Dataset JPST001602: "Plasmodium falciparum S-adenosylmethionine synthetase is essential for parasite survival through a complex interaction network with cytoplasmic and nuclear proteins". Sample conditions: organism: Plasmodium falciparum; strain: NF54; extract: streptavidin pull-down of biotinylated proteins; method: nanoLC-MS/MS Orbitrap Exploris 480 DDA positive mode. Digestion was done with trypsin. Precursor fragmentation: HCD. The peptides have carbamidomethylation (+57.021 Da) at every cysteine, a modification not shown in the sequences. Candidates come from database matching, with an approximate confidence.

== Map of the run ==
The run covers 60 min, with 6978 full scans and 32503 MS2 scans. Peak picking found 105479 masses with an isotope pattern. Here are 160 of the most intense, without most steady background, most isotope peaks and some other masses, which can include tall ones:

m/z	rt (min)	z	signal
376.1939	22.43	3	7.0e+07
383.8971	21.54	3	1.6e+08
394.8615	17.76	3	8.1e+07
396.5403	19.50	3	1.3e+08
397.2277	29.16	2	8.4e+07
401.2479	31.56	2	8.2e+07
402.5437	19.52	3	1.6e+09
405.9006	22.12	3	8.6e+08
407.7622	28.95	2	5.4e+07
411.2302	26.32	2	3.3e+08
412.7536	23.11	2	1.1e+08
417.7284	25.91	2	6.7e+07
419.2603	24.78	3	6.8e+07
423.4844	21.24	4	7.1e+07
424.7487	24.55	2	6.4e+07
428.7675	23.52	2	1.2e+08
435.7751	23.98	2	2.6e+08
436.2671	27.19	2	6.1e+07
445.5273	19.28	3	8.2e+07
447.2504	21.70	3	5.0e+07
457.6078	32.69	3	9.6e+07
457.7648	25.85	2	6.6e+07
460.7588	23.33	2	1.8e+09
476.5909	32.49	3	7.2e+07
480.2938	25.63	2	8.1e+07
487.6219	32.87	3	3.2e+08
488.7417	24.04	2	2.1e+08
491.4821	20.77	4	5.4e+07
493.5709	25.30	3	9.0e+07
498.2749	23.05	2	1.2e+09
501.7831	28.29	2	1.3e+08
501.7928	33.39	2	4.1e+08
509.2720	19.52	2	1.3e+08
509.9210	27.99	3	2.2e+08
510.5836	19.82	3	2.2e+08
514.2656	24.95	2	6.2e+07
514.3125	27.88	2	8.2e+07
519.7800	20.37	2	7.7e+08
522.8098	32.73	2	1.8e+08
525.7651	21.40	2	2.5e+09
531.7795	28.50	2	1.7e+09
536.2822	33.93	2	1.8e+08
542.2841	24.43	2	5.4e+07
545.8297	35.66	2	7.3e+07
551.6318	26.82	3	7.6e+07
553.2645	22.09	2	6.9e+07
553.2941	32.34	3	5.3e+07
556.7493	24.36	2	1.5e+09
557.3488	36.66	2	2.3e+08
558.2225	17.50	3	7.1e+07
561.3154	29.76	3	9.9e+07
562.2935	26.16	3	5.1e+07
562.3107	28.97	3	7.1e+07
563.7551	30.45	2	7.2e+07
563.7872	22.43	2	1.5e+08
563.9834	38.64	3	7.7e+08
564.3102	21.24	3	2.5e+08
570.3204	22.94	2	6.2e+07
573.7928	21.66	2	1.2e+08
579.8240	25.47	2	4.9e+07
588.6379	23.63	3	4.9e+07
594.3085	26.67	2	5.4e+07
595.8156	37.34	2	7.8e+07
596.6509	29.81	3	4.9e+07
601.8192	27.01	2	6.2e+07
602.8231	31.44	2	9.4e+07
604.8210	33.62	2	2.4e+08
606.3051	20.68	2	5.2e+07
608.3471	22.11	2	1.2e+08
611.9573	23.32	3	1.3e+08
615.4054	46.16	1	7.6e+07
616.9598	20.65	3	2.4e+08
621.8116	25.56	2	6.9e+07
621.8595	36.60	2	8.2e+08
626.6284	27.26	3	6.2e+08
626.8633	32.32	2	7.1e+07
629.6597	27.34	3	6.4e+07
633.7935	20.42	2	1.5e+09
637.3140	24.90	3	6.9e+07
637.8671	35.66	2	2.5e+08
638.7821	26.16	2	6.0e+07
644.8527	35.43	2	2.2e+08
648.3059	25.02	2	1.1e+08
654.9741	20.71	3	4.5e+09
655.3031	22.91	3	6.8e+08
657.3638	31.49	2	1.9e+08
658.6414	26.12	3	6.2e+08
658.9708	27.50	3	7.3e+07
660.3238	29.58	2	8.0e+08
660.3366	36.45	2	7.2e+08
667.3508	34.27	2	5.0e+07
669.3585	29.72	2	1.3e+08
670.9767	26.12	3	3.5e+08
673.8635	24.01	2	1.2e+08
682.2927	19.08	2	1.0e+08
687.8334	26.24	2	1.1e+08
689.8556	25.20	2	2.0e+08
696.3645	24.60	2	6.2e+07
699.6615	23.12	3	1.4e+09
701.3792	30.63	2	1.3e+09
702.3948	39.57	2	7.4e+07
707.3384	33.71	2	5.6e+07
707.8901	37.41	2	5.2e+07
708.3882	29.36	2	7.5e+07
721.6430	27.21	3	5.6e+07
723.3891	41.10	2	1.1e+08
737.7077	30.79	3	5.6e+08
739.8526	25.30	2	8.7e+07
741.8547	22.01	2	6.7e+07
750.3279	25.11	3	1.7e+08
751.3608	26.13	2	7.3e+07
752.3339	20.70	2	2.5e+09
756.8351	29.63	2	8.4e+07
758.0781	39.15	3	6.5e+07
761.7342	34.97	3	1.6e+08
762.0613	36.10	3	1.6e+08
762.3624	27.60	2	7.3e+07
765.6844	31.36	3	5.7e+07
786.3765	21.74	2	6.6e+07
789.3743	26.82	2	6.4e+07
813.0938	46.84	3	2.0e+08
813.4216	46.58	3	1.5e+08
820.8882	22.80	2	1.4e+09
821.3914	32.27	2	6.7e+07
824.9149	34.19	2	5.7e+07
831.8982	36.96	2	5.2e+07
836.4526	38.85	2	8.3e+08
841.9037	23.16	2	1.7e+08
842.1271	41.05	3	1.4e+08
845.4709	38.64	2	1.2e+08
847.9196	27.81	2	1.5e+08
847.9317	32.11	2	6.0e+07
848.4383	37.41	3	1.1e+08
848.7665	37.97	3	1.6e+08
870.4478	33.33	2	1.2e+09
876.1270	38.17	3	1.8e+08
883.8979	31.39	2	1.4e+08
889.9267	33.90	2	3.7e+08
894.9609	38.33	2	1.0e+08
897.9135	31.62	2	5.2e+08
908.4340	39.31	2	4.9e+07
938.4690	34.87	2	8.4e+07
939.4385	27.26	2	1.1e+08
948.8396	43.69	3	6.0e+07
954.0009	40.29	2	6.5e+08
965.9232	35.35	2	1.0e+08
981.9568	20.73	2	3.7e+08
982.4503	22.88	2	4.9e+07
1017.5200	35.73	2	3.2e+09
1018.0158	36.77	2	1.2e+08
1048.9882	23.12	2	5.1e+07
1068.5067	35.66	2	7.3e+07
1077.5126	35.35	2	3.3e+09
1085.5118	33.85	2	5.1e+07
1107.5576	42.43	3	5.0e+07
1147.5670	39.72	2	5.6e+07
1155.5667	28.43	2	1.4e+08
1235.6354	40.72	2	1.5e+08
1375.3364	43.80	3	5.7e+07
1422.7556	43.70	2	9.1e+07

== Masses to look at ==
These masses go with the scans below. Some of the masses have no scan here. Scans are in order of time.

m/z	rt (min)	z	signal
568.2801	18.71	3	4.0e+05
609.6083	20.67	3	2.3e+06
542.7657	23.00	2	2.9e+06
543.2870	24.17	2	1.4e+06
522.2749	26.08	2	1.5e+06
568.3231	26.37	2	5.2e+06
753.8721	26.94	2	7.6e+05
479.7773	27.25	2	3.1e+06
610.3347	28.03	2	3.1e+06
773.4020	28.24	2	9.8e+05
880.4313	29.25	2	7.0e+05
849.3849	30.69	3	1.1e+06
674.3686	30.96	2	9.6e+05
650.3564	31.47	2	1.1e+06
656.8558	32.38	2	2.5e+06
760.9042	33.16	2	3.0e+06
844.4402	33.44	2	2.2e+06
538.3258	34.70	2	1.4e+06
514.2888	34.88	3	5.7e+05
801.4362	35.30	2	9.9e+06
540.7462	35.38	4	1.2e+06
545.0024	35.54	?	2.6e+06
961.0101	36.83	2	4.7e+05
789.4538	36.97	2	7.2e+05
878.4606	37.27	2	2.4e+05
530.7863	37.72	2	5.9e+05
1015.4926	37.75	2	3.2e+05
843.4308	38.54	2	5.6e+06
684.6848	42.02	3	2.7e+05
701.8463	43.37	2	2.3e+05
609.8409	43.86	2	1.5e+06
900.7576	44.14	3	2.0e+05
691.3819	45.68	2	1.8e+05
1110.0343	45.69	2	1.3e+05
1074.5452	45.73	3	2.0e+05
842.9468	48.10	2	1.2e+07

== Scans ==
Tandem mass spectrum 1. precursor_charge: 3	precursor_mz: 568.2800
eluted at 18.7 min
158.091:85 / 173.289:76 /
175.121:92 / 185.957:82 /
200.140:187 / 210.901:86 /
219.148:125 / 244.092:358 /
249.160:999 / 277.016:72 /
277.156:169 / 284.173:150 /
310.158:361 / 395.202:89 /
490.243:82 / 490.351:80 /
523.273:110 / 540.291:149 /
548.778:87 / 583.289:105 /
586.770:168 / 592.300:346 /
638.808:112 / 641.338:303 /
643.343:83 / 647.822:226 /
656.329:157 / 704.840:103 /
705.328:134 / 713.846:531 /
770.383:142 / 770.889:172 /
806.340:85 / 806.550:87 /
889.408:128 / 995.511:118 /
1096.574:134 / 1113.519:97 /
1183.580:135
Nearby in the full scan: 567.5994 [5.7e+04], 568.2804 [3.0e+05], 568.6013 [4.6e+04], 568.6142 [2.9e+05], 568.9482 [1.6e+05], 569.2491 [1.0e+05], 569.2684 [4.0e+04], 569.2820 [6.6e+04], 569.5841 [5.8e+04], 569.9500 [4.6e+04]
Shortlist:
* YLDQSTK[+226.0776]TQQHK, 90%
Labelled peaks: 284.17 y2; 540.29 y4; 641.34 y5; 995.51 y6; 548.78 y7²⁺; 592.30 y8²⁺; 656.33 y9²⁺; 713.85 y10²⁺; 770.38 y11²⁺; 277.16 b2; 395.20 y3-NH3; 583.29 y8-H2O²⁺; 647.82 y9-NH3²⁺; 704.84 y10-H2O²⁺; 705.33 y10-NH3²⁺; 249.16 a2; 244.09 internal-DQ; 770.89 y11²⁺ M+1

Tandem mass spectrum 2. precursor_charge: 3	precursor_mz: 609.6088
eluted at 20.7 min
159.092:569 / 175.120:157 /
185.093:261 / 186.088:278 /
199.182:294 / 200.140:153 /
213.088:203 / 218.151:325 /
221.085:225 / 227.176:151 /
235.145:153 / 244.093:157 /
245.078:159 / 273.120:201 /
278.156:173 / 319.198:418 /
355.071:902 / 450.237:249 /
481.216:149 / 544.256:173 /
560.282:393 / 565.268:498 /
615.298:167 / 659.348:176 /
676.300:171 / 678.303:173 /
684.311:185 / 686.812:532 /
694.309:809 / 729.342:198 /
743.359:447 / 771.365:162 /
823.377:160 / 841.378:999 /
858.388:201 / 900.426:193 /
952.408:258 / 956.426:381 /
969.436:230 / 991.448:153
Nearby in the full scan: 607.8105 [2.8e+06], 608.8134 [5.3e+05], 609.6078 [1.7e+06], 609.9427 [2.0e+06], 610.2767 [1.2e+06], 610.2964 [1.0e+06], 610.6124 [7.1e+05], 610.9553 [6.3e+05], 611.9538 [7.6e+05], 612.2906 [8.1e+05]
Shortlist:
* IKEDENEQFEDMTAK, 99%
Labelled peaks: 218.15 y2; 319.20 y3; 450.24 y4; 565.27 y5; 694.31 y6; 841.38 y7; 969.44 y8; 615.30 b5; 729.34 b6; 858.39 b7; 200.14 y2-H2O; 676.30 y6-H2O; 823.38 y7-H2O; 952.41 y8-NH3

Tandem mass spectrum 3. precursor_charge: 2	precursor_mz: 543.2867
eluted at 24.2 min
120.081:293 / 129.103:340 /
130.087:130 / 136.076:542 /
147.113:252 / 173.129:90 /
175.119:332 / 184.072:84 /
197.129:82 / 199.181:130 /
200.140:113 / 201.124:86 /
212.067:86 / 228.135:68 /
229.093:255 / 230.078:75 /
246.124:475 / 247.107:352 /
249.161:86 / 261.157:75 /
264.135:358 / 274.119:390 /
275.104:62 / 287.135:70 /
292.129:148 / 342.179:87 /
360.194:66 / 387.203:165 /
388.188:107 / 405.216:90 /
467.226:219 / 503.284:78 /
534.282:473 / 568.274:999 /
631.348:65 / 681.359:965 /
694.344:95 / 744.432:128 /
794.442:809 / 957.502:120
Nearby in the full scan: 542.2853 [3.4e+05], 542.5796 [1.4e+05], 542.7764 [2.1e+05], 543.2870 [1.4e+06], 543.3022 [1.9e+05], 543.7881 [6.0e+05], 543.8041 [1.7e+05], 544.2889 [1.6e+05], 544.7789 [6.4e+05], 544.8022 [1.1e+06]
Shortlist:
* QYIITYER, 99%
Labelled peaks: 175.12 y1; 467.23 y3; 568.27 y4; 681.36 y5; 794.44 y6; 957.50 y7; 292.13 b2; 405.22 b3; 287.14 y2-NH3; 274.12 b2-H2O; 275.10 b2-NH3; 387.20 b3-H2O; 388.19 b3-NH3; 264.14 a2; 534.28 precursor-H2O²⁺; 136.08 imm Y

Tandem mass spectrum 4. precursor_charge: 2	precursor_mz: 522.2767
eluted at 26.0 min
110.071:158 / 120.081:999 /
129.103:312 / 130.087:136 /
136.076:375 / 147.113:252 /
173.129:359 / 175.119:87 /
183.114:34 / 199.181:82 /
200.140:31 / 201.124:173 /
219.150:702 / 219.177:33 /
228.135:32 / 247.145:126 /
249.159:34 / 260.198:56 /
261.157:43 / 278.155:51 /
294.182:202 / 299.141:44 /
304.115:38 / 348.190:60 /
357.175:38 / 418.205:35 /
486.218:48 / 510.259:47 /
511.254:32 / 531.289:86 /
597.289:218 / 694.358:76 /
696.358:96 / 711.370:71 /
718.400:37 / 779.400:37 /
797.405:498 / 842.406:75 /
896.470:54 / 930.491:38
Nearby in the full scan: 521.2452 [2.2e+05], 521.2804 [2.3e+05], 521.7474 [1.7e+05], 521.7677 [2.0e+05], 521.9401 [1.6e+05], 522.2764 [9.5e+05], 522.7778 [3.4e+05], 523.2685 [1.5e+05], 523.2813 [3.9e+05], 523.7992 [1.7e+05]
Shortlist:
* FVTVSSEFK, 99%
Labelled peaks: 147.11 y1; 294.18 y2; 510.26 y4; 597.29 y5; 696.36 y6; 797.41 y7; 896.47 y8; 247.15 b2; 348.19 b3; 129.10 y1-H2O; 130.09 y1-NH3; 779.40 y7-H2O; 219.15 a2; 173.13 internal-VT-CO; 183.11 internal-VT-H2O; 201.12 internal-VT; 304.12 internal-SSE; 120.08 imm F

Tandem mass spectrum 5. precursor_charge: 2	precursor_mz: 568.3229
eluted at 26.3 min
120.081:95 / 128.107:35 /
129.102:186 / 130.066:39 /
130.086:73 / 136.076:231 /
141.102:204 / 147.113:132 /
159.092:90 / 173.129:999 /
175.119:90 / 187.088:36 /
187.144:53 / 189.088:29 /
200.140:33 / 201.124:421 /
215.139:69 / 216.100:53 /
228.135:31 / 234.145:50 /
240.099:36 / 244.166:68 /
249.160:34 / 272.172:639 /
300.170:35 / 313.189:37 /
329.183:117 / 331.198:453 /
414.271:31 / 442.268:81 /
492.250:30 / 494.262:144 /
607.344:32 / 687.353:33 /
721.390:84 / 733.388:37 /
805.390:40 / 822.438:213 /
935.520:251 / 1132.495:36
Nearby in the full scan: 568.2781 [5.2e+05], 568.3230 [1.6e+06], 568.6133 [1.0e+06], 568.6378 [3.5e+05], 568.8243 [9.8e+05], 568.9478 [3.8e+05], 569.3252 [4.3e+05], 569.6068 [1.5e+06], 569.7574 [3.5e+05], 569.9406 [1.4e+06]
Shortlist:
* TVITNLYPSK, 99%
Labelled peaks: 147.11 y1; 234.15 y2; 331.20 y3; 494.26 y4; 607.34 y5; 721.39 y6; 822.44 y7; 935.52 y8; 201.12 b2; 129.10 y1-H2O; 130.09 y1-NH3; 313.19 y3-H2O; 173.13 a2; 187.14 internal-IT-CO; 200.14 internal-NL-CO; 215.14 internal-IT; 216.10 internal-TN; 228.14 internal-NL; 329.18 internal-ITN; 442.27 internal-ITNL; 492.25 internal-TNLY; 136.08 imm Y

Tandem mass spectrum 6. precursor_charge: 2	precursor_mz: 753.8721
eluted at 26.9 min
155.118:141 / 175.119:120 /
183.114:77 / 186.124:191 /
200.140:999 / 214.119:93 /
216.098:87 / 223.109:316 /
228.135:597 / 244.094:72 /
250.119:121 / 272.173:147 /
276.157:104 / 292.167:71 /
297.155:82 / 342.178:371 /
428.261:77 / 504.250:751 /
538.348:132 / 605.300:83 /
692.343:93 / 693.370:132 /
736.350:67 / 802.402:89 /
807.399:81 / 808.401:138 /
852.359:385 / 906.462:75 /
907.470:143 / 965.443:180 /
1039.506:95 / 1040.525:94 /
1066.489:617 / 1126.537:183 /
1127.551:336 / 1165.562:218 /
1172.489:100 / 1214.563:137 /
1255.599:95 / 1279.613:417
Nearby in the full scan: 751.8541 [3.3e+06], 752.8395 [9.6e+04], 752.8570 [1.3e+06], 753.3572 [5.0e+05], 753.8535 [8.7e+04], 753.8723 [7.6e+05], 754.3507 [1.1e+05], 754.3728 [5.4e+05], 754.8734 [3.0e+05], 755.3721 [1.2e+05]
Shortlist:
* NINVTICSTPMEK, 99%
Labelled peaks: 276.16 y2; 504.25 y4; 605.30 y5; 852.36 y7; 965.44 y8; 1066.49 y9; 1165.56 y10; 1279.61 y11; 228.14 b2; 342.18 b3; 1214.56 b11-NH3; 200.14 a2; 186.12 internal-NV-CO; 214.12 internal-NV

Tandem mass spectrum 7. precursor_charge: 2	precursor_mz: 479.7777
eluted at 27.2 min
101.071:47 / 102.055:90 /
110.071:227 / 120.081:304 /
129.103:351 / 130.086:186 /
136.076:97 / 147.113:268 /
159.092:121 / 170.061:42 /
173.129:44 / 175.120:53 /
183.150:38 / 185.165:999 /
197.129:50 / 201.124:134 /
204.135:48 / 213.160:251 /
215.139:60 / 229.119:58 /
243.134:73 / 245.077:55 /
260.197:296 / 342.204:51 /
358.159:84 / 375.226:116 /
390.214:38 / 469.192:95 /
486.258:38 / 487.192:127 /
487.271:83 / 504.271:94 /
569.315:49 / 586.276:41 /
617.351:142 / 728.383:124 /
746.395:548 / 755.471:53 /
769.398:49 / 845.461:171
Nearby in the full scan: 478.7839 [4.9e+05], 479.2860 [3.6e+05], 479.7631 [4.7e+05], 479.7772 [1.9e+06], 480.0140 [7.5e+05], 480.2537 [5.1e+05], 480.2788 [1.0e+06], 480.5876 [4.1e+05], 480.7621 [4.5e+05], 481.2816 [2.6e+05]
Shortlist:
* LVELEDIK, 99%
Labelled peaks: 147.11 y1; 260.20 y2; 375.23 y3; 504.27 y4; 617.35 y5; 746.40 y6; 845.46 y7; 213.16 b2; 342.20 b3; 129.10 y1-H2O; 130.09 y1-NH3; 486.26 y4-H2O; 728.38 y6-H2O; 185.17 a2; 201.12 internal-VE-CO; 215.14 internal-EL-CO; 229.12 internal-VE; 243.13 internal-EL; 245.08 internal-ED; 358.16 internal-LED; 102.06 imm E

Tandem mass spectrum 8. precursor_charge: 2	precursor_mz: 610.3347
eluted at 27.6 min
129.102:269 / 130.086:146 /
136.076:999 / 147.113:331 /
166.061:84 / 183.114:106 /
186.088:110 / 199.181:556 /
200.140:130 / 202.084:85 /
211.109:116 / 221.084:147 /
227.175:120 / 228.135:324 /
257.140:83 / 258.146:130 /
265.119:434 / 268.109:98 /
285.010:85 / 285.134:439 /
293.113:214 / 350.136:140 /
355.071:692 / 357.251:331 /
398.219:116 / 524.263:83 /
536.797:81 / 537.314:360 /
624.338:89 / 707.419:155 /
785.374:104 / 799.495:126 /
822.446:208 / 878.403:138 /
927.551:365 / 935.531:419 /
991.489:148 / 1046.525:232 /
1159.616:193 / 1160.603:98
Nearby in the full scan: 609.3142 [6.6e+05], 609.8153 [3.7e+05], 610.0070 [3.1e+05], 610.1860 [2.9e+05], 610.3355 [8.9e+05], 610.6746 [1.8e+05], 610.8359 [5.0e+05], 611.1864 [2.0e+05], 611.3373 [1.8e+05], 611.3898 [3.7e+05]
Shortlist:
* YEGATVLEPIK, 90%
Labelled peaks: 147.11 y1; 357.25 y3; 799.50 y7; 927.55 y9; 293.11 b2; 350.14 b3; 129.10 y1-H2O; 130.09 y1-NH3; 265.12 a2; 136.08 imm Y
Apparently also in the isolation window: FHLDGIPPAPR [z=2] - 285.13 b2; 398.22 b3; 537.31 y5; 707.42 y7; 822.45 y8; 935.53 y9

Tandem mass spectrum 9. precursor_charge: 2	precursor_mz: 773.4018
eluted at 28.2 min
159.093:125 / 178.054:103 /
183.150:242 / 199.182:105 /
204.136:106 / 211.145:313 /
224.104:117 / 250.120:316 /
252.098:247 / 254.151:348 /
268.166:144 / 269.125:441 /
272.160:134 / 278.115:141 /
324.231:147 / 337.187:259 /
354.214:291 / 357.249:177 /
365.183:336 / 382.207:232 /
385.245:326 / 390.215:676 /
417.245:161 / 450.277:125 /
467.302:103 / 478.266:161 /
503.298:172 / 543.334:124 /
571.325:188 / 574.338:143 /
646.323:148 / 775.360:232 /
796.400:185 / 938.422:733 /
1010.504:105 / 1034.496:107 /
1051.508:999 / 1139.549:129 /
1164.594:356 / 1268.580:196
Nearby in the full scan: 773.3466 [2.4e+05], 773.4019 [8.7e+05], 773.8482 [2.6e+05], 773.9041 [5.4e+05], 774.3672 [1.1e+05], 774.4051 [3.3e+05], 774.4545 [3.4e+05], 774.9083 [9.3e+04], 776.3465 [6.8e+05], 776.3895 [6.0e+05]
Shortlist:
* NGPLIIYENDNGVK, 99%
Labelled peaks: 417.25 y4; 646.32 y6; 775.36 y7; 938.42 y8; 1051.51 y9; 1164.59 y10; 269.13 b3; 382.21 b4; 252.10 b3-NH3; 365.18 b4-NH3; 478.27 b5-NH3; 354.21 a4; 183.15 internal-PL-CO; 211.15 internal-PL; 268.17 internal-GPL; 324.23 internal-PLI

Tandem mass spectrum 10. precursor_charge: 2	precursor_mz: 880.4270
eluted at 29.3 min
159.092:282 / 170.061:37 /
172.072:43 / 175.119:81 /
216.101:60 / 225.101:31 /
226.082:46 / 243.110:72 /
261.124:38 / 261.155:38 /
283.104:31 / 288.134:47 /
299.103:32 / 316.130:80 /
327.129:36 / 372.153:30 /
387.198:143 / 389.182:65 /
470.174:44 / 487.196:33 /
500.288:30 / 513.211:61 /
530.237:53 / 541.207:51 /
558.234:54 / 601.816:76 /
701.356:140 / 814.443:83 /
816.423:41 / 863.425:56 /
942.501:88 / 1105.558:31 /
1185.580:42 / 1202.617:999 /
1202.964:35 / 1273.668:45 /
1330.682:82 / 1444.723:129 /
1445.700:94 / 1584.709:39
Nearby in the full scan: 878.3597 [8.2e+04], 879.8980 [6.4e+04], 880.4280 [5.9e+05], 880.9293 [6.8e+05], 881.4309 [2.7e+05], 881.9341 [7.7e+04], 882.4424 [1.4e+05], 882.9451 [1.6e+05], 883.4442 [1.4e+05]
Shortlist:
* WENGAPYQLSNLPDR, 99%
Labelled peaks: 175.12 y1; 387.20 y3; 500.29 y4; 701.36 y6; 814.44 y7; 942.50 y8; 1105.56 y9; 1202.62 y10; 601.82 y10²⁺; 1273.67 y11; 1330.68 y12; 1444.72 y13; 316.13 b2; 487.20 b4; 558.23 b5; 1185.58 y10-NH3; 470.17 b4-NH3; 541.21 b5-NH3; 288.13 a2; 530.24 a5; 172.07 internal-NG; 243.11 internal-NGA; 261.12 internal-PY; 372.15 internal-ENGA; 389.18 internal-PYQ; 159.09 imm W

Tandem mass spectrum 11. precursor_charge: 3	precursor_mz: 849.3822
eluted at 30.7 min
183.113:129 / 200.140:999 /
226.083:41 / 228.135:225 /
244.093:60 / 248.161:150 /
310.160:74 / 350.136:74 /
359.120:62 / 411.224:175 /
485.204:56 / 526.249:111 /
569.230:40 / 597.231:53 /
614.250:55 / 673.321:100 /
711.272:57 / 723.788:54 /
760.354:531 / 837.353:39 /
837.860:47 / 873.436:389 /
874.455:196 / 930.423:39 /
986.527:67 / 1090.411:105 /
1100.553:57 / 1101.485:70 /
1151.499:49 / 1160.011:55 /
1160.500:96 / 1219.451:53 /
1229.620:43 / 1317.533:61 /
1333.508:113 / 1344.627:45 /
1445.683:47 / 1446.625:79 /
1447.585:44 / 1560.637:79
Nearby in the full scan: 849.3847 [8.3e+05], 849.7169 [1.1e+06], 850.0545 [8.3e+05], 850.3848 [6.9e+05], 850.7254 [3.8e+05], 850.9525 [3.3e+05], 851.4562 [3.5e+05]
Shortlist:
* NINEDTHNYTDENLISFDYTK, 99%
Labelled peaks: 248.16 y2; 411.22 y3; 526.25 y4; 673.32 y5; 760.35 y6; 873.44 y7; 986.53 y8; 1100.55 y9; 1229.62 y10; 1344.63 y11; 1445.68 y12; 930.42 y15²⁺; 1160.01 y19²⁺; 228.14 b2; 1317.53 b11; 723.79 b12²⁺; 1560.64 b13; 837.35 b14²⁺; 1151.50 y19-NH3²⁺; 569.23 b5-NH3; 200.14 a2; 226.08 internal-NE-H2O; 244.09 internal-NE; 350.14 internal-SFD; 359.12 internal-NED; 837.86 b14²⁺ M+1

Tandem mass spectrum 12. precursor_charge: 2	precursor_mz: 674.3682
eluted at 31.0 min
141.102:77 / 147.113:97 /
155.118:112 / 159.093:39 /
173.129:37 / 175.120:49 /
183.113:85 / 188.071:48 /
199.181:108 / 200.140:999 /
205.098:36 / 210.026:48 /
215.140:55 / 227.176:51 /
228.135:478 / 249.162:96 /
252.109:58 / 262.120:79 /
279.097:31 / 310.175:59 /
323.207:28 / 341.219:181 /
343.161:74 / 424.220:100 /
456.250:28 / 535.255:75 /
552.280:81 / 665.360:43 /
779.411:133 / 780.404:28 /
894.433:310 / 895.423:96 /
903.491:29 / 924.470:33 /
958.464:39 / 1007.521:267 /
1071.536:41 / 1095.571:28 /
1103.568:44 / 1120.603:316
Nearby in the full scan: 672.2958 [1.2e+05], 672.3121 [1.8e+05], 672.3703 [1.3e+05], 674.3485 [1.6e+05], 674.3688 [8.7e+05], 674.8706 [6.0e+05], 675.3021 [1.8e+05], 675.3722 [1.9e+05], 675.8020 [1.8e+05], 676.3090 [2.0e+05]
Shortlist:
* NILIDNLQNYK, 99%
Labelled peaks: 147.11 y1; 310.18 y2; 424.22 y3; 552.28 y4; 665.36 y5; 779.41 y6; 894.43 y7; 1007.52 y8; 1120.60 y9; 228.14 b2; 341.22 b3; 535.26 y4-NH3; 1103.57 y9-NH3; 323.21 b3-H2O; 200.14 a2; 199.18 internal-IL-CO; 227.18 internal-IL; 343.16 internal-IDN; 456.25 internal-LIDN

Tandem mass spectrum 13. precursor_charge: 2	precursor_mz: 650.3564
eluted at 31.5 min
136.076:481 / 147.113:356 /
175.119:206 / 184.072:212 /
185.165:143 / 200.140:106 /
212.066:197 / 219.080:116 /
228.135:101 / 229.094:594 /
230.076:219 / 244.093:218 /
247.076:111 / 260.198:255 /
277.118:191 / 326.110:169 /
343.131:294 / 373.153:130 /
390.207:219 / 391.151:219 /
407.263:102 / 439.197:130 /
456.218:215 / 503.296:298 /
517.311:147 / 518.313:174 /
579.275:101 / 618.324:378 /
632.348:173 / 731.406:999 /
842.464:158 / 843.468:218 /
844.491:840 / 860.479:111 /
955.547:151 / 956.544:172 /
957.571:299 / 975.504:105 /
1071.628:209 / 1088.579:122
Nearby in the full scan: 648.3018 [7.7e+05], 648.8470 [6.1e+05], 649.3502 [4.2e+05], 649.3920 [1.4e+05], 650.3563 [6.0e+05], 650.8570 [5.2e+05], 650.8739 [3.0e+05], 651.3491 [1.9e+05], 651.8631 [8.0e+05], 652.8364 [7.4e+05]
Shortlist:
* NNNLIIDITNR, 99%
Labelled peaks: 175.12 y1; 390.21 y3; 503.30 y4; 618.32 y5; 731.41 y6; 844.49 y7; 957.57 y8; 1071.63 y9; 229.09 b2; 343.13 b3; 456.22 b4; 212.07 b2-NH3; 326.11 b3-NH3; 439.20 b4-NH3; 200.14 internal-NL-CO; 228.14 internal-NL

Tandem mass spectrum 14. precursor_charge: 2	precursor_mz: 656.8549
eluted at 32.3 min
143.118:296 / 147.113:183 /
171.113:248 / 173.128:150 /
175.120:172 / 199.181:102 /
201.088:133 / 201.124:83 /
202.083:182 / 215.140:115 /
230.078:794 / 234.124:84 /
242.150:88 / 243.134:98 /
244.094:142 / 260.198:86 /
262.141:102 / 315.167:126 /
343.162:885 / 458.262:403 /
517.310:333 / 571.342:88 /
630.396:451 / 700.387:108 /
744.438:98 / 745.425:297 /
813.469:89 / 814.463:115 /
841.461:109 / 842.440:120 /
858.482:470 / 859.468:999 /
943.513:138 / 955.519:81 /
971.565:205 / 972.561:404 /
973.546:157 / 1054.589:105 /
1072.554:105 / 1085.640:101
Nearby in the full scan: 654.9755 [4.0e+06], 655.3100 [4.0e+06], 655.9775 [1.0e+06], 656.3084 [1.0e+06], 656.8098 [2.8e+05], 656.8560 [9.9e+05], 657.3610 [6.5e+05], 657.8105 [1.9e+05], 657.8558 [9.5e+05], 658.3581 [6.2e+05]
Shortlist:
* GLAEEIELPVDK, 99%
Labelled peaks: 147.11 y1; 262.14 y2; 458.26 y4; 571.34 y5; 700.39 y6; 813.47 y7; 171.11 b2; 242.15 b3; 143.12 a2
Apparently also in the isolation window: NDLINNLGTIAR [z=2] - 175.12 y1; 230.08 b2; 343.16 b3; 517.31 y5; 630.40 y6; 744.44 y7; 858.48 y8; 971.57 y9

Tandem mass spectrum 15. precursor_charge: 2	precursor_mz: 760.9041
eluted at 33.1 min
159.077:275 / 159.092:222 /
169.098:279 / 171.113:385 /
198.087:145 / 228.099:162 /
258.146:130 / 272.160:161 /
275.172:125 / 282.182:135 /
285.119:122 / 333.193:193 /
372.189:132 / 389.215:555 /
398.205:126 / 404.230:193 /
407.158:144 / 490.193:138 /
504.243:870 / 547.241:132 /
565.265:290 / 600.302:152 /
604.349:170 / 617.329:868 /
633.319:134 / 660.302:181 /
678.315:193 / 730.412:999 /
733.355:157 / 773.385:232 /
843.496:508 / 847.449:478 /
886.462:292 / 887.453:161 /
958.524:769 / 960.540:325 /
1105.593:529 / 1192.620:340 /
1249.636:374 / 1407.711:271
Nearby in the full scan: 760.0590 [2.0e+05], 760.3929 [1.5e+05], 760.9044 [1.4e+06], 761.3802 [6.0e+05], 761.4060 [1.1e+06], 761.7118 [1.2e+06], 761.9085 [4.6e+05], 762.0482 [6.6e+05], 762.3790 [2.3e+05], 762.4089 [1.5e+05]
Shortlist:
* IGTGSFDIIIDNQK, 99%
Labelled peaks: 275.17 y2; 389.22 y3; 504.24 y4; 617.33 y5; 730.41 y6; 843.50 y7; 958.52 y8; 1105.59 y9; 1192.62 y10; 1249.64 y11; 1407.71 y13; 171.11 b2; 272.16 b3; 678.32 b7; 258.15 y2-NH3; 372.19 y3-NH3; 600.30 y5-NH3; 398.21 b5-H2O; 660.30 b7-H2O; 773.39 b8-H2O; 886.46 b9-H2O; 159.08 internal-GT; 407.16 internal-GSFD

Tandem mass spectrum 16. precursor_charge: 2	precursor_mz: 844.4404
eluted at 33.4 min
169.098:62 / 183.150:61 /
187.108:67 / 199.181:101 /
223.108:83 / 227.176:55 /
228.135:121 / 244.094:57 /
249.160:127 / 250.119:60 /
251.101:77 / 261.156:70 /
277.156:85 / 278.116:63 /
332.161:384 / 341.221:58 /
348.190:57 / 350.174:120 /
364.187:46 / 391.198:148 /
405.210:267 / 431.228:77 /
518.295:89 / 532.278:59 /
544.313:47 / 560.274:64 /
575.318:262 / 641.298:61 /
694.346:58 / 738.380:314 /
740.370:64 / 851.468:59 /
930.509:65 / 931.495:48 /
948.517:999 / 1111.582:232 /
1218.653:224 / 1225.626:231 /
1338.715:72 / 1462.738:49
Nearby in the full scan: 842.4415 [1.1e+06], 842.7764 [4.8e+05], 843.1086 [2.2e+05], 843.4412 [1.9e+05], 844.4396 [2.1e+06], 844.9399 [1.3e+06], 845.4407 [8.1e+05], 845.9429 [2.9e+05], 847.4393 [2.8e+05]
Shortlist:
* VSYLNYPIYGIGSNK, 99%
Labelled peaks: 261.16 y2; 348.19 y3; 405.21 y4; 518.30 y5; 575.32 y6; 738.38 y7; 851.47 y8; 948.52 y9; 1111.58 y10; 1225.63 y11; 1338.72 y12; 187.11 b2; 350.17 b3; 740.37 b6; 930.51 y9-H2O; 931.50 y9-NH3; 169.10 b2-H2O; 332.16 b3-H2O; 560.27 b5-NH3; 223.11 internal-SY-CO; 228.14 internal-LN; 249.16 internal-YL-CO; 250.12 internal-NY-CO; 251.10 internal-SY; 277.16 internal-YL; 278.12 internal-NY; 364.19 internal-SYL; 391.20 internal-YLN; 431.23 internal-PIYG; 544.31 internal-PIYGI

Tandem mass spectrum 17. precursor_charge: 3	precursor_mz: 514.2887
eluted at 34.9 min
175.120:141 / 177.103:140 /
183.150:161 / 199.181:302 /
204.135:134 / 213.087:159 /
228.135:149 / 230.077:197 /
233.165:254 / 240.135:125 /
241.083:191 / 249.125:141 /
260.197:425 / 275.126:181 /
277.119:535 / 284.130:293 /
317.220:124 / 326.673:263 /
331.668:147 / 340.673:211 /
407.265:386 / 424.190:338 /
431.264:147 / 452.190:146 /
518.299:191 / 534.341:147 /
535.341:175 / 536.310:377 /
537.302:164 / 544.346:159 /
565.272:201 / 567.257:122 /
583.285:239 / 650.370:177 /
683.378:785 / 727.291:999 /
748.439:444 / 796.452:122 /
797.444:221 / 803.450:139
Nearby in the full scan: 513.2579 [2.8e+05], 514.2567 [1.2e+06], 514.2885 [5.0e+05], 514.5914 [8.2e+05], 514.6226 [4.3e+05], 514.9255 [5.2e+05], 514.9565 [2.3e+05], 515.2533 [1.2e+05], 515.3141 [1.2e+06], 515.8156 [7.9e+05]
Shortlist:
* GSTHSIPIGFLNLGK, 99%
Labelled peaks: 204.14 y2; 317.22 y3; 431.26 y4; 544.35 y5; 748.44 y7; 583.29 b6; 340.67 b7²⁺; 452.19 b5-H2O; 565.27 b6-H2O; 331.67 b7-H2O²⁺

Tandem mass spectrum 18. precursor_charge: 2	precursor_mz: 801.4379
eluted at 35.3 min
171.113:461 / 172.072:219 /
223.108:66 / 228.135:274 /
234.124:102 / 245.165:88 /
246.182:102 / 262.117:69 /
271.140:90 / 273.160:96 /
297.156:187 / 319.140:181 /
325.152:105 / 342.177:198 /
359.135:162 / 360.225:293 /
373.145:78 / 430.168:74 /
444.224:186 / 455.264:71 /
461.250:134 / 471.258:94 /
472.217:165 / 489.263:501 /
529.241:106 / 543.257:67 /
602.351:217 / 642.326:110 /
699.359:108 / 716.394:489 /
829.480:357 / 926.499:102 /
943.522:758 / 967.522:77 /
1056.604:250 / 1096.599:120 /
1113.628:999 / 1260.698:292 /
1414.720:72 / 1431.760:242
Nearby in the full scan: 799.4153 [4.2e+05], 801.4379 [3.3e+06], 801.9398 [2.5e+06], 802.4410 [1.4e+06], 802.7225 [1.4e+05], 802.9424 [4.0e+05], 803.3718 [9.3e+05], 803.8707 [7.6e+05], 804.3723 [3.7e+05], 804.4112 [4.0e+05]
Shortlist:
* AVGNFGLNLNIENVK, 99%
Labelled peaks: 246.18 y2; 360.23 y3; 489.26 y4; 602.35 y5; 716.39 y6; 829.48 y7; 943.52 y8; 1056.60 y9; 1113.63 y10; 1260.70 y11; 1431.76 y13; 171.11 b2; 228.14 b3; 342.18 b4; 471.26 y4-H2O; 926.50 y8-NH3; 325.15 b4-NH3; 472.22 b5-NH3; 529.24 b6-NH3; 642.33 b7-NH3; 172.07 internal-GN; 234.12 internal-NF-CO; 262.12 internal-NF; 271.14 internal-VGN; 319.14 internal-GNF; 455.26 internal-LNLN

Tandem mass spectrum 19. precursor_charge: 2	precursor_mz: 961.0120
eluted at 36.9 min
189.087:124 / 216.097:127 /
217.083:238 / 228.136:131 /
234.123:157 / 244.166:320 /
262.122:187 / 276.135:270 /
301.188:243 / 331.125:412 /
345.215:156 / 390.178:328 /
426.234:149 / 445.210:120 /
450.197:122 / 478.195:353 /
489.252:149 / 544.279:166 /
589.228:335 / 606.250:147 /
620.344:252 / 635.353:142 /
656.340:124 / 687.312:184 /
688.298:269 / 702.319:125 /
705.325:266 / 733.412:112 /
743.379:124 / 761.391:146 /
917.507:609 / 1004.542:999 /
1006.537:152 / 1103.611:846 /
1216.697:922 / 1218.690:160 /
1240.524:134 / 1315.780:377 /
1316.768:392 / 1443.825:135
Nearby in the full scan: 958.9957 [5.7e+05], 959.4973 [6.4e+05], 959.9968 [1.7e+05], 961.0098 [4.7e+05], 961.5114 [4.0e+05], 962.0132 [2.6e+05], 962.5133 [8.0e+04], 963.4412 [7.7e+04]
Shortlist:
* SENFQVIVSPSLQFTPK, 99%
Labelled peaks: 244.17 y2; 345.22 y3; 620.34 y5; 917.51 y8; 1004.54 y9; 1103.61 y10; 1216.70 y11; 1315.78 y12; 1443.83 y13; 217.08 b2; 331.13 b3; 478.20 b4; 606.25 b5; 705.33 b6; 589.23 b5-NH3; 687.31 b6-H2O; 688.30 b6-NH3; 189.09 a2; 450.20 a4; 228.14 internal-QV; 234.12 internal-NF-CO; 262.12 internal-NF; 276.14 internal-FQ; 390.18 internal-NFQ; 426.23 internal-PSLQ

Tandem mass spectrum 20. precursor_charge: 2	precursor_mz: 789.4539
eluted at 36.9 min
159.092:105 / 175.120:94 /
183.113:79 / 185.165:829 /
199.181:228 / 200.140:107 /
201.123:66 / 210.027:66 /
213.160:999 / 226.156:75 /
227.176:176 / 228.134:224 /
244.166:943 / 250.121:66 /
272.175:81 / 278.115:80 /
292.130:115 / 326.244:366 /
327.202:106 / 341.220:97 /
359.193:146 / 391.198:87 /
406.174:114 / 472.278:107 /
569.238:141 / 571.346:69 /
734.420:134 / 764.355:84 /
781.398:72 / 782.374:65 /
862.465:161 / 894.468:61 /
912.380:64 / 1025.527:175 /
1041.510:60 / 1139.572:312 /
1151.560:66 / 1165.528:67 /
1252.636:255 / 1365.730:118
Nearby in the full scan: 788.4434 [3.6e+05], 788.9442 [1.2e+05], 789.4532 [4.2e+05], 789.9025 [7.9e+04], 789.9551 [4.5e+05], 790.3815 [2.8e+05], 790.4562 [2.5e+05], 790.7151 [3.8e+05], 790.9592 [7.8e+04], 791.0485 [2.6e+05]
Shortlist:
* VIILNYQYVIDPK, 99%
Labelled peaks: 244.17 y2; 359.19 y3; 472.28 y4; 571.35 y5; 862.47 y7; 1025.53 y8; 1139.57 y9; 1365.73 y11; 213.16 b2; 326.24 b3; 226.16 y2-H2O; 185.17 a2; 199.18 internal-II-CO; 200.14 internal-LN-CO; 227.18 internal-II; 228.13 internal-LN; 250.12 internal-NY-CO; 278.12 internal-NY; 292.13 internal-YQ; 341.22 internal-ILN; 391.20 internal-LNY; 406.17 internal-NYQ; 569.24 internal-NYQY

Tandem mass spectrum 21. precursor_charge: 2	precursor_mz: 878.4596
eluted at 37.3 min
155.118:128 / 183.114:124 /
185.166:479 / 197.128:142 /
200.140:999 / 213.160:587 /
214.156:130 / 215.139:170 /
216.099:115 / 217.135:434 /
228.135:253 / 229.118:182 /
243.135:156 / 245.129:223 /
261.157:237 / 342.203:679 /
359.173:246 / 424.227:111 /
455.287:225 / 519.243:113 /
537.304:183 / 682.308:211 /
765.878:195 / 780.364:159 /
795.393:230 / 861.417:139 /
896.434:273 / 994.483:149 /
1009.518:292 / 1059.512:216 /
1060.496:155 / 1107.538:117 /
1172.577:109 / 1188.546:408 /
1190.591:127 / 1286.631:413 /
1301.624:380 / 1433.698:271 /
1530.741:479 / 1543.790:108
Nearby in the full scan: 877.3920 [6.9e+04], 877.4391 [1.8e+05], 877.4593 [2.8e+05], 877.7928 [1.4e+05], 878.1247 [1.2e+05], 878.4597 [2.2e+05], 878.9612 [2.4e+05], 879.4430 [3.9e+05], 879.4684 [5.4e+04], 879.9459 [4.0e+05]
Shortlist:
* IVEILEYTIYNEEK, 99%
Labelled peaks: 519.24 y4; 682.31 y5; 795.39 y6; 896.43 y7; 1059.51 y8; 1188.55 y9; 1301.62 y10; 213.16 b2; 342.20 b3; 455.29 b4; 185.17 a2

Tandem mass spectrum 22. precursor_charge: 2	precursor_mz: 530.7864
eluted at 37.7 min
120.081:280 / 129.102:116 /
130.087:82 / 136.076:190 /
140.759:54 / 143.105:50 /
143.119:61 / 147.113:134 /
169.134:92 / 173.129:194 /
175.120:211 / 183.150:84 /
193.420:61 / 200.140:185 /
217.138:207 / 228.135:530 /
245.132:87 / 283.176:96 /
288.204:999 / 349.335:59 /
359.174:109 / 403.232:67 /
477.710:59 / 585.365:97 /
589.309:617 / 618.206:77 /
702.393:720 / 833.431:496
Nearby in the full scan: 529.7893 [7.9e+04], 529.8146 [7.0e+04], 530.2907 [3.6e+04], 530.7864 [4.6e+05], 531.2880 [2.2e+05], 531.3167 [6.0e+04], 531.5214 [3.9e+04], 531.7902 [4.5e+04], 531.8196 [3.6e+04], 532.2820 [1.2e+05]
Shortlist:
* GGLMLWDIR, 99%
Labelled peaks: 175.12 y1; 288.20 y2; 403.23 y3; 589.31 y4; 702.39 y5; 833.43 y6; 228.14 b3; 359.17 b4; 200.14 a3; 217.14 internal-LM-CO; 245.13 internal-LM

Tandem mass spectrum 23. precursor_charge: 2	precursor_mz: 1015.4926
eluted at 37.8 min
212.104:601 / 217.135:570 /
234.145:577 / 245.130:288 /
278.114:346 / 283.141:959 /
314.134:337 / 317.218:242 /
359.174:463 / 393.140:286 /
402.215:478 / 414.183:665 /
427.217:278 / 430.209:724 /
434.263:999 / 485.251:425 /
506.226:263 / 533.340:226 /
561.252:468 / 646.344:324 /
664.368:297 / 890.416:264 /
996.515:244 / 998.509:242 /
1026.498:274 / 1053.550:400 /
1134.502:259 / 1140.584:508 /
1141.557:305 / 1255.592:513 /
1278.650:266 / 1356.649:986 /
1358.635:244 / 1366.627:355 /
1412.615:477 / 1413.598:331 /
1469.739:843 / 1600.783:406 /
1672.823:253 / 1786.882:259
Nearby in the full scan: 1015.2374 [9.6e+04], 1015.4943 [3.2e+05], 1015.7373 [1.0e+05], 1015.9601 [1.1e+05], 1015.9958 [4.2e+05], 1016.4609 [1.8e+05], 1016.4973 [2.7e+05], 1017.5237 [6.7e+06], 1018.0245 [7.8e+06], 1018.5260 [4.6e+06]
Shortlist:
* FPNAMLTDSGGFQMVSLSK, 99%
Labelled peaks: 234.15 y2; 434.26 y4; 533.34 y5; 664.37 y6; 996.52 y9; 1053.55 y10; 1140.58 y11; 1255.59 y12; 1356.65 y13; 1469.74 y14; 1600.78 y15; 245.13 b2; 359.17 b3; 430.21 b4; 561.25 b5; 890.42 b8; 1366.63 b13; 217.14 a2; 402.22 a4; 212.10 internal-PN; 283.14 internal-PNA; 414.18 internal-PNAM

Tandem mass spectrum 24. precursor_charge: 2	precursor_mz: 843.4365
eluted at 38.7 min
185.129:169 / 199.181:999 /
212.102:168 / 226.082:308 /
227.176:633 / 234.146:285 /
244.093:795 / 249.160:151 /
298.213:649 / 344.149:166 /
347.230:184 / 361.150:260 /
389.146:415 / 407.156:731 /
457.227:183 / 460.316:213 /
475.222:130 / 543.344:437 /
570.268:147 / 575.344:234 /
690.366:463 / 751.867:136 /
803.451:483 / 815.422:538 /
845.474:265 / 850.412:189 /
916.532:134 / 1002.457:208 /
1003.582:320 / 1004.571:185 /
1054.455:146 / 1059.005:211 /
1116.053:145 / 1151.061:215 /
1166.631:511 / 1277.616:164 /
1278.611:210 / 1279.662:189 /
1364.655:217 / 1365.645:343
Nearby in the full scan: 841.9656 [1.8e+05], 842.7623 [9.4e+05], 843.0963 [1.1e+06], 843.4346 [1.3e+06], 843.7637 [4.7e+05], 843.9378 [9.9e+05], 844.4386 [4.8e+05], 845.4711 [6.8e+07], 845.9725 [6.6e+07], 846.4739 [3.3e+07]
Shortlist:
* ENYIYSILN[+0.9840]DIISK, 99%
Labelled peaks: 234.15 y2; 347.23 y3; 460.32 y4; 575.34 y5; 690.37 y6; 803.45 y7; 916.53 y8; 1166.63 y10; 244.09 b2; 407.16 b3; 226.08 b2-H2O; 389.15 b3-H2O; 199.18 internal-IL-CO; 227.18 internal-IL; 457.23 internal-ILN[+0.9840]D

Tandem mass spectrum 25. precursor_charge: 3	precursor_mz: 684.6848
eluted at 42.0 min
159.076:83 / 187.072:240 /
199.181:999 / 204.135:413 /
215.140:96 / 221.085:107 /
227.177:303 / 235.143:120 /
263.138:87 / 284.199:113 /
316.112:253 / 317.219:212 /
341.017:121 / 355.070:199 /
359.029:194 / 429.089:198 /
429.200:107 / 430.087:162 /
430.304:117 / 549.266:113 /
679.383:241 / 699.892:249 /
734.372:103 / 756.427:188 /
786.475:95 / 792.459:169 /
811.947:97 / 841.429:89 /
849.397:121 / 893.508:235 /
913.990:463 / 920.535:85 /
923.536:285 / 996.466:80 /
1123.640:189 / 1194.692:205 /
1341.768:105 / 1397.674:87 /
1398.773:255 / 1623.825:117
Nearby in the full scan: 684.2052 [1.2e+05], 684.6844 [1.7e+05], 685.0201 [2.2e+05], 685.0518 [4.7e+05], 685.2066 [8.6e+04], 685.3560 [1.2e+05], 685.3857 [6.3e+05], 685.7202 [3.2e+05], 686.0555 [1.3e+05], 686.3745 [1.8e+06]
Shortlist:
* SKEELFDFYTILQQYK, 90%
Labelled peaks: 679.38 y5; 792.46 y6; 893.51 y7; 734.37 b6; 849.40 b7; 996.47 b8; 549.27 y4-NH3
Apparently also in the isolation window: ILGEELGFASLHDLQLLGK [z=3] - 204.14 y2; 227.18 b2; 284.20 b3; 317.22 y3; 430.30 y4; 786.48 y7; 923.54 y8; 1123.64 y10; 1398.77 y13

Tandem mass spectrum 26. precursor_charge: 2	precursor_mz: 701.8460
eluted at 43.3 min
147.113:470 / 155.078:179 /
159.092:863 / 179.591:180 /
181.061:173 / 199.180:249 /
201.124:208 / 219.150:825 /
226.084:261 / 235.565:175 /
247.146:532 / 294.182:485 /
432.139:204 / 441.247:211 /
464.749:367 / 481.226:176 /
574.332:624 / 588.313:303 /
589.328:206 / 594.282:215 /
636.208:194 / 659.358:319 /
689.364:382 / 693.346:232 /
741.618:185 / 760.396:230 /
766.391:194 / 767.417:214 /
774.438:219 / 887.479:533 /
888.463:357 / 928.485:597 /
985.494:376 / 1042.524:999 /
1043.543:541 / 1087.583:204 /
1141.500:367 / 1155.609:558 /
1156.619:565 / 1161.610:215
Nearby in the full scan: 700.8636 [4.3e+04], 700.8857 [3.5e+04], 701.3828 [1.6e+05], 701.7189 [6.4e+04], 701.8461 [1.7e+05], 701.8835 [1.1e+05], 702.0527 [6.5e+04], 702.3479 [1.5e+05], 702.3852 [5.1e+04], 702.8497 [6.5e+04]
Shortlist:
* QNSWDLAFFFK, 99%
Labelled peaks: 147.11 y1; 294.18 y2; 441.25 y3; 588.31 y4; 659.36 y5; 887.48 y7; 226.08 b2-NH3; 159.09 imm W

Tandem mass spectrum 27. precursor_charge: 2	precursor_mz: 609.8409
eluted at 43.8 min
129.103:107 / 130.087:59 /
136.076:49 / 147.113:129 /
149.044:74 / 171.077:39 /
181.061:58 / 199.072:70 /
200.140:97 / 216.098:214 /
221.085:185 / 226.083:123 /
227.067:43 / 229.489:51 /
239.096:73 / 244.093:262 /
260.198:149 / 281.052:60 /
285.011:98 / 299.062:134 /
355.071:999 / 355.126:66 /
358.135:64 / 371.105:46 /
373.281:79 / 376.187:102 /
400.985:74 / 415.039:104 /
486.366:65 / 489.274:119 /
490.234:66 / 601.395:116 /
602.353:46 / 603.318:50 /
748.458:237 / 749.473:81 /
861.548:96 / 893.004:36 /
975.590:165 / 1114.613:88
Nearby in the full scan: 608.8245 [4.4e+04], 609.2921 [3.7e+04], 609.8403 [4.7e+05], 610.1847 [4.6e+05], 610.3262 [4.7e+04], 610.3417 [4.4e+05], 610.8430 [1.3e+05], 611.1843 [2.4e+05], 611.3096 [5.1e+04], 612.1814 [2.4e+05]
Shortlist:
* NENIFDLILK, 99%
Labelled peaks: 147.11 y1; 260.20 y2; 373.28 y3; 486.37 y4; 601.40 y5; 748.46 y6; 861.55 y7; 975.59 y8; 244.09 b2; 358.14 b3; 129.10 y1-H2O; 130.09 y1-NH3; 226.08 b2-H2O; 227.07 b2-NH3; 216.10 a2; 376.19 internal-IFD; 489.27 internal-IFDL; 490.23 internal-NIFD

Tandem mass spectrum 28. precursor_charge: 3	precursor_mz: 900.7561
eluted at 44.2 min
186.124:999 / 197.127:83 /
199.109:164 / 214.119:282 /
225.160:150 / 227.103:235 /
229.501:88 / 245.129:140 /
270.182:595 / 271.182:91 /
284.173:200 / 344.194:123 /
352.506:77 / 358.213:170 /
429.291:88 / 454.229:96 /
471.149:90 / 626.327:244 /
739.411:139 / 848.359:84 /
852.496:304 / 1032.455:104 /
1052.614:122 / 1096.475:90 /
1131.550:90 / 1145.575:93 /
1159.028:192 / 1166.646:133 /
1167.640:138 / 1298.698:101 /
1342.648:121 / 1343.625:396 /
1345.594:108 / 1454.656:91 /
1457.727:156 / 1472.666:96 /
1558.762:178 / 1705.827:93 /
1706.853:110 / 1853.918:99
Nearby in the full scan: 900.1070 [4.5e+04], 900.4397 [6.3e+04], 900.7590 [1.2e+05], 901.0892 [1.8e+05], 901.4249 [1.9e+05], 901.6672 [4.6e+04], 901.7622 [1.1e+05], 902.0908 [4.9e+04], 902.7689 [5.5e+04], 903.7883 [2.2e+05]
Shortlist:
* NVSDNGNFFFTCMNSILINDLHK, 99%
Labelled peaks: 284.17 y2; 626.33 y5; 739.41 y6; 852.50 y7; 1052.61 y9; 1166.65 y10; 1457.73 y12; 1558.76 y13; 1705.83 y14; 214.12 b2; 848.36 b8; 186.12 a2; 1167.64 y10 M+1

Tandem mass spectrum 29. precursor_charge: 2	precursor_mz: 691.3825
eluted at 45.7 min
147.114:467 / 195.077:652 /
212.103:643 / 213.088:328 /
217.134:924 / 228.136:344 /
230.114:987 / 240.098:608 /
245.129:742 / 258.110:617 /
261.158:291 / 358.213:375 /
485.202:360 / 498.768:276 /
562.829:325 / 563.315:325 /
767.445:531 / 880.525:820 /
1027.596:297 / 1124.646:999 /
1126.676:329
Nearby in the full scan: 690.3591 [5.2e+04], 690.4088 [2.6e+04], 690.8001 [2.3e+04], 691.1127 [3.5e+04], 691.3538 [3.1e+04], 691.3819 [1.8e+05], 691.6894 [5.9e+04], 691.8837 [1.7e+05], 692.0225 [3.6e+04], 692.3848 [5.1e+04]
Shortlist:
* QEPFILNFFVK, 99%
Labelled peaks: 147.11 y1; 767.45 y6; 880.53 y7; 1027.60 y8; 1124.65 y9; 562.83 y9²⁺; 258.11 b2; 240.10 b2-H2O; 485.20 b4-NH3; 230.11 a2; 217.13 internal-PF-CO; 228.14 internal-LN; 245.13 internal-PF; 261.16 internal-FI; 358.21 internal-PFI

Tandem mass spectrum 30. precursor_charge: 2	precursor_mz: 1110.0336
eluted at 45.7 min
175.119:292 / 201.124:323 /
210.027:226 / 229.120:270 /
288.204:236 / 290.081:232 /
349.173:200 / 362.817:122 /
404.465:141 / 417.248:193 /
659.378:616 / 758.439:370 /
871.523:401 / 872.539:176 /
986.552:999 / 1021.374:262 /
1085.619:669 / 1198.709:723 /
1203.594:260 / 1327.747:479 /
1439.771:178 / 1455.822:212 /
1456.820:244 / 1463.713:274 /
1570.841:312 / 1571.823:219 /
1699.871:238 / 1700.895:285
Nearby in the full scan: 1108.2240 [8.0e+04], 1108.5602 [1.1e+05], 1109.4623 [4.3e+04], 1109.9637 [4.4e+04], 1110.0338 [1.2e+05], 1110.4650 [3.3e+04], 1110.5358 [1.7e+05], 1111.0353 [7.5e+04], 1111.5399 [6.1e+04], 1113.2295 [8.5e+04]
Shortlist:
* IDMCEDQELVDLVELEIR, 99%
Labelled peaks: 175.12 y1; 288.20 y2; 417.25 y3; 659.38 y5; 758.44 y6; 871.52 y7; 986.55 y8; 1085.62 y9; 1198.71 y10; 1327.75 y11; 1455.82 y12; 1570.84 y13; 1699.87 y14; 229.12 b2; 1021.37 b8; 201.12 a2; 290.08 internal-CE; 1456.82 y12 M+1

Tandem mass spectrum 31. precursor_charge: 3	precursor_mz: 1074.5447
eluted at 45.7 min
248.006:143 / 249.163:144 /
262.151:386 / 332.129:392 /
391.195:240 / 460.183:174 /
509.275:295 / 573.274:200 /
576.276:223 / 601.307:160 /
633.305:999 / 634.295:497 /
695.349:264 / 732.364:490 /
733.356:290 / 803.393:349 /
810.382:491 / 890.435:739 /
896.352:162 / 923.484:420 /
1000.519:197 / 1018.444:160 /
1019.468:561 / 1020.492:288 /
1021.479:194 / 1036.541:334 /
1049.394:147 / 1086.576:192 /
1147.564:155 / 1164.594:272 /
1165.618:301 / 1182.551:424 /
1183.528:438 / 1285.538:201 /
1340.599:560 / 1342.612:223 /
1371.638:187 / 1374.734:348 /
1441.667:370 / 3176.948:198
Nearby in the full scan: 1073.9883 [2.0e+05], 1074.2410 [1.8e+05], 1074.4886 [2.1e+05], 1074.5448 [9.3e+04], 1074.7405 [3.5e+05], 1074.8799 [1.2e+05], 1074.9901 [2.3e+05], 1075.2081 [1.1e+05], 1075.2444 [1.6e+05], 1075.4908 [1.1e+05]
Shortlist:
* DLKPENILYVDNTEDSPIQIIDWGFASK picked at isotope +1, 90%
Labelled peaks: 509.28 y5; 695.35 y6; 810.38 y7; 1036.54 y9; 1164.59 y10; 1374.73 y12; 1086.58 b9; 1147.56 y10-NH3; 1020.49 b18-NH3²⁺

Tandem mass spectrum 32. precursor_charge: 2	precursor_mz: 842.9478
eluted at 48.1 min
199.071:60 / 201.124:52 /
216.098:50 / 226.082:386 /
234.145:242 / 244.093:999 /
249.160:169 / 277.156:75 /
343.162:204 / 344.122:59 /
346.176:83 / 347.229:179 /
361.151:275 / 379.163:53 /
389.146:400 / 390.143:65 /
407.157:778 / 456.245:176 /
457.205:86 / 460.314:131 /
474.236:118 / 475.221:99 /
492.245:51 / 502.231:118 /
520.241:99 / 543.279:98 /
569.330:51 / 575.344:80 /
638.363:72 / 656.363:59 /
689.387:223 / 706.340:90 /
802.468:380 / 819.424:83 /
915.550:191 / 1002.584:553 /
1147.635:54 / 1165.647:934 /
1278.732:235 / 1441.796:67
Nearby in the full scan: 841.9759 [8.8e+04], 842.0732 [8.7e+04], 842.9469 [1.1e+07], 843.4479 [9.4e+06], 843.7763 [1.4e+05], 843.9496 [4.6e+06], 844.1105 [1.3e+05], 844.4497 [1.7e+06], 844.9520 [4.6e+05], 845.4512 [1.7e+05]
Against scan 24, this peptide measures about 0.98 Da lighter. Shared peaks include scan 24's b2, b3, y2, y3, y4 and y5. Shifted by that mass: scan 24's y6 to 689.39, y7 to 802.47, y8 to 915.55, y10 to 1165.65.
Shortlist:
* ENYIYSILNDIISK, 99%
Labelled peaks: 234.15 y2; 347.23 y3; 460.31 y4; 575.34 y5; 689.39 y6; 802.47 y7; 915.55 y8; 1002.58 y9; 1165.65 y10; 1278.73 y11; 1441.80 y12; 244.09 b2; 407.16 b3; 520.24 b4; 1147.64 y10-H2O; 226.08 b2-H2O; 389.15 b3-H2O; 502.23 b4-H2O; 216.10 a2; 379.16 a3; 492.25 a4; 201.12 internal-SI; 249.16 internal-YI-CO; 277.16 internal-YI; 343.16 internal-LND; 456.25 internal-ILND

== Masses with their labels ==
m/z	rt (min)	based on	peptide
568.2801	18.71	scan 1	YLDQSTK[+226.0776]TQQHK
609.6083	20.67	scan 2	IKEDENEQFEDMTAK
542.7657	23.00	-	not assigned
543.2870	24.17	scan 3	QYIITYER
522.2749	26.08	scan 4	FVTVSSEFK
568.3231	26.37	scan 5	TVITNLYPSK
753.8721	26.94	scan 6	NINVTICSTPMEK
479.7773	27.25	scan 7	LVELEDIK
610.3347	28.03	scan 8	YEGATVLEPIK
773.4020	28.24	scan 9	NGPLIIYENDNGVK
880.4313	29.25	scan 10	WENGAPYQLSNLPDR
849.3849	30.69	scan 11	NINEDTHNYTDENLISFDYTK
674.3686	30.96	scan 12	NILIDNLQNYK
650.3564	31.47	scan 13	NNNLIIDITNR
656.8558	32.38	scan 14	GLAEEIELPVDK
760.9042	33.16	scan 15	IGTGSFDIIIDNQK
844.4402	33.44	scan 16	VSYLNYPIYGIGSNK
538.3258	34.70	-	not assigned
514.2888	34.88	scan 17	GSTHSIPIGFLNLGK
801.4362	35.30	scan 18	AVGNFGLNLNIENVK
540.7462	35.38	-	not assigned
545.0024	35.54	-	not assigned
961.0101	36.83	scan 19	SENFQVIVSPSLQFTPK
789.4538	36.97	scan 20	VIILNYQYVIDPK
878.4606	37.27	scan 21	IVEILEYTIYNEEK
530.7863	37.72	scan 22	GGLMLWDIR
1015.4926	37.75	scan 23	FPNAMLTDSGGFQMVSLSK
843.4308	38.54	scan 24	ENYIYSILN[+0.9840]DIISK
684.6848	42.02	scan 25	SKEELFDFYTILQQYK
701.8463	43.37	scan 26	QNSWDLAFFFK
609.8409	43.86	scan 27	NENIFDLILK
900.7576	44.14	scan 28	NVSDNGNFFFTCMNSILINDLHK
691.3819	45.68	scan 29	QEPFILNFFVK
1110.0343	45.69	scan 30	IDMCEDQELVDLVELEIR
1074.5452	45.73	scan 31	DLKPENILYVDNTEDSPIQIIDWGFASK picked at isotope +1
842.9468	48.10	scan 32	ENYIYSILNDIISK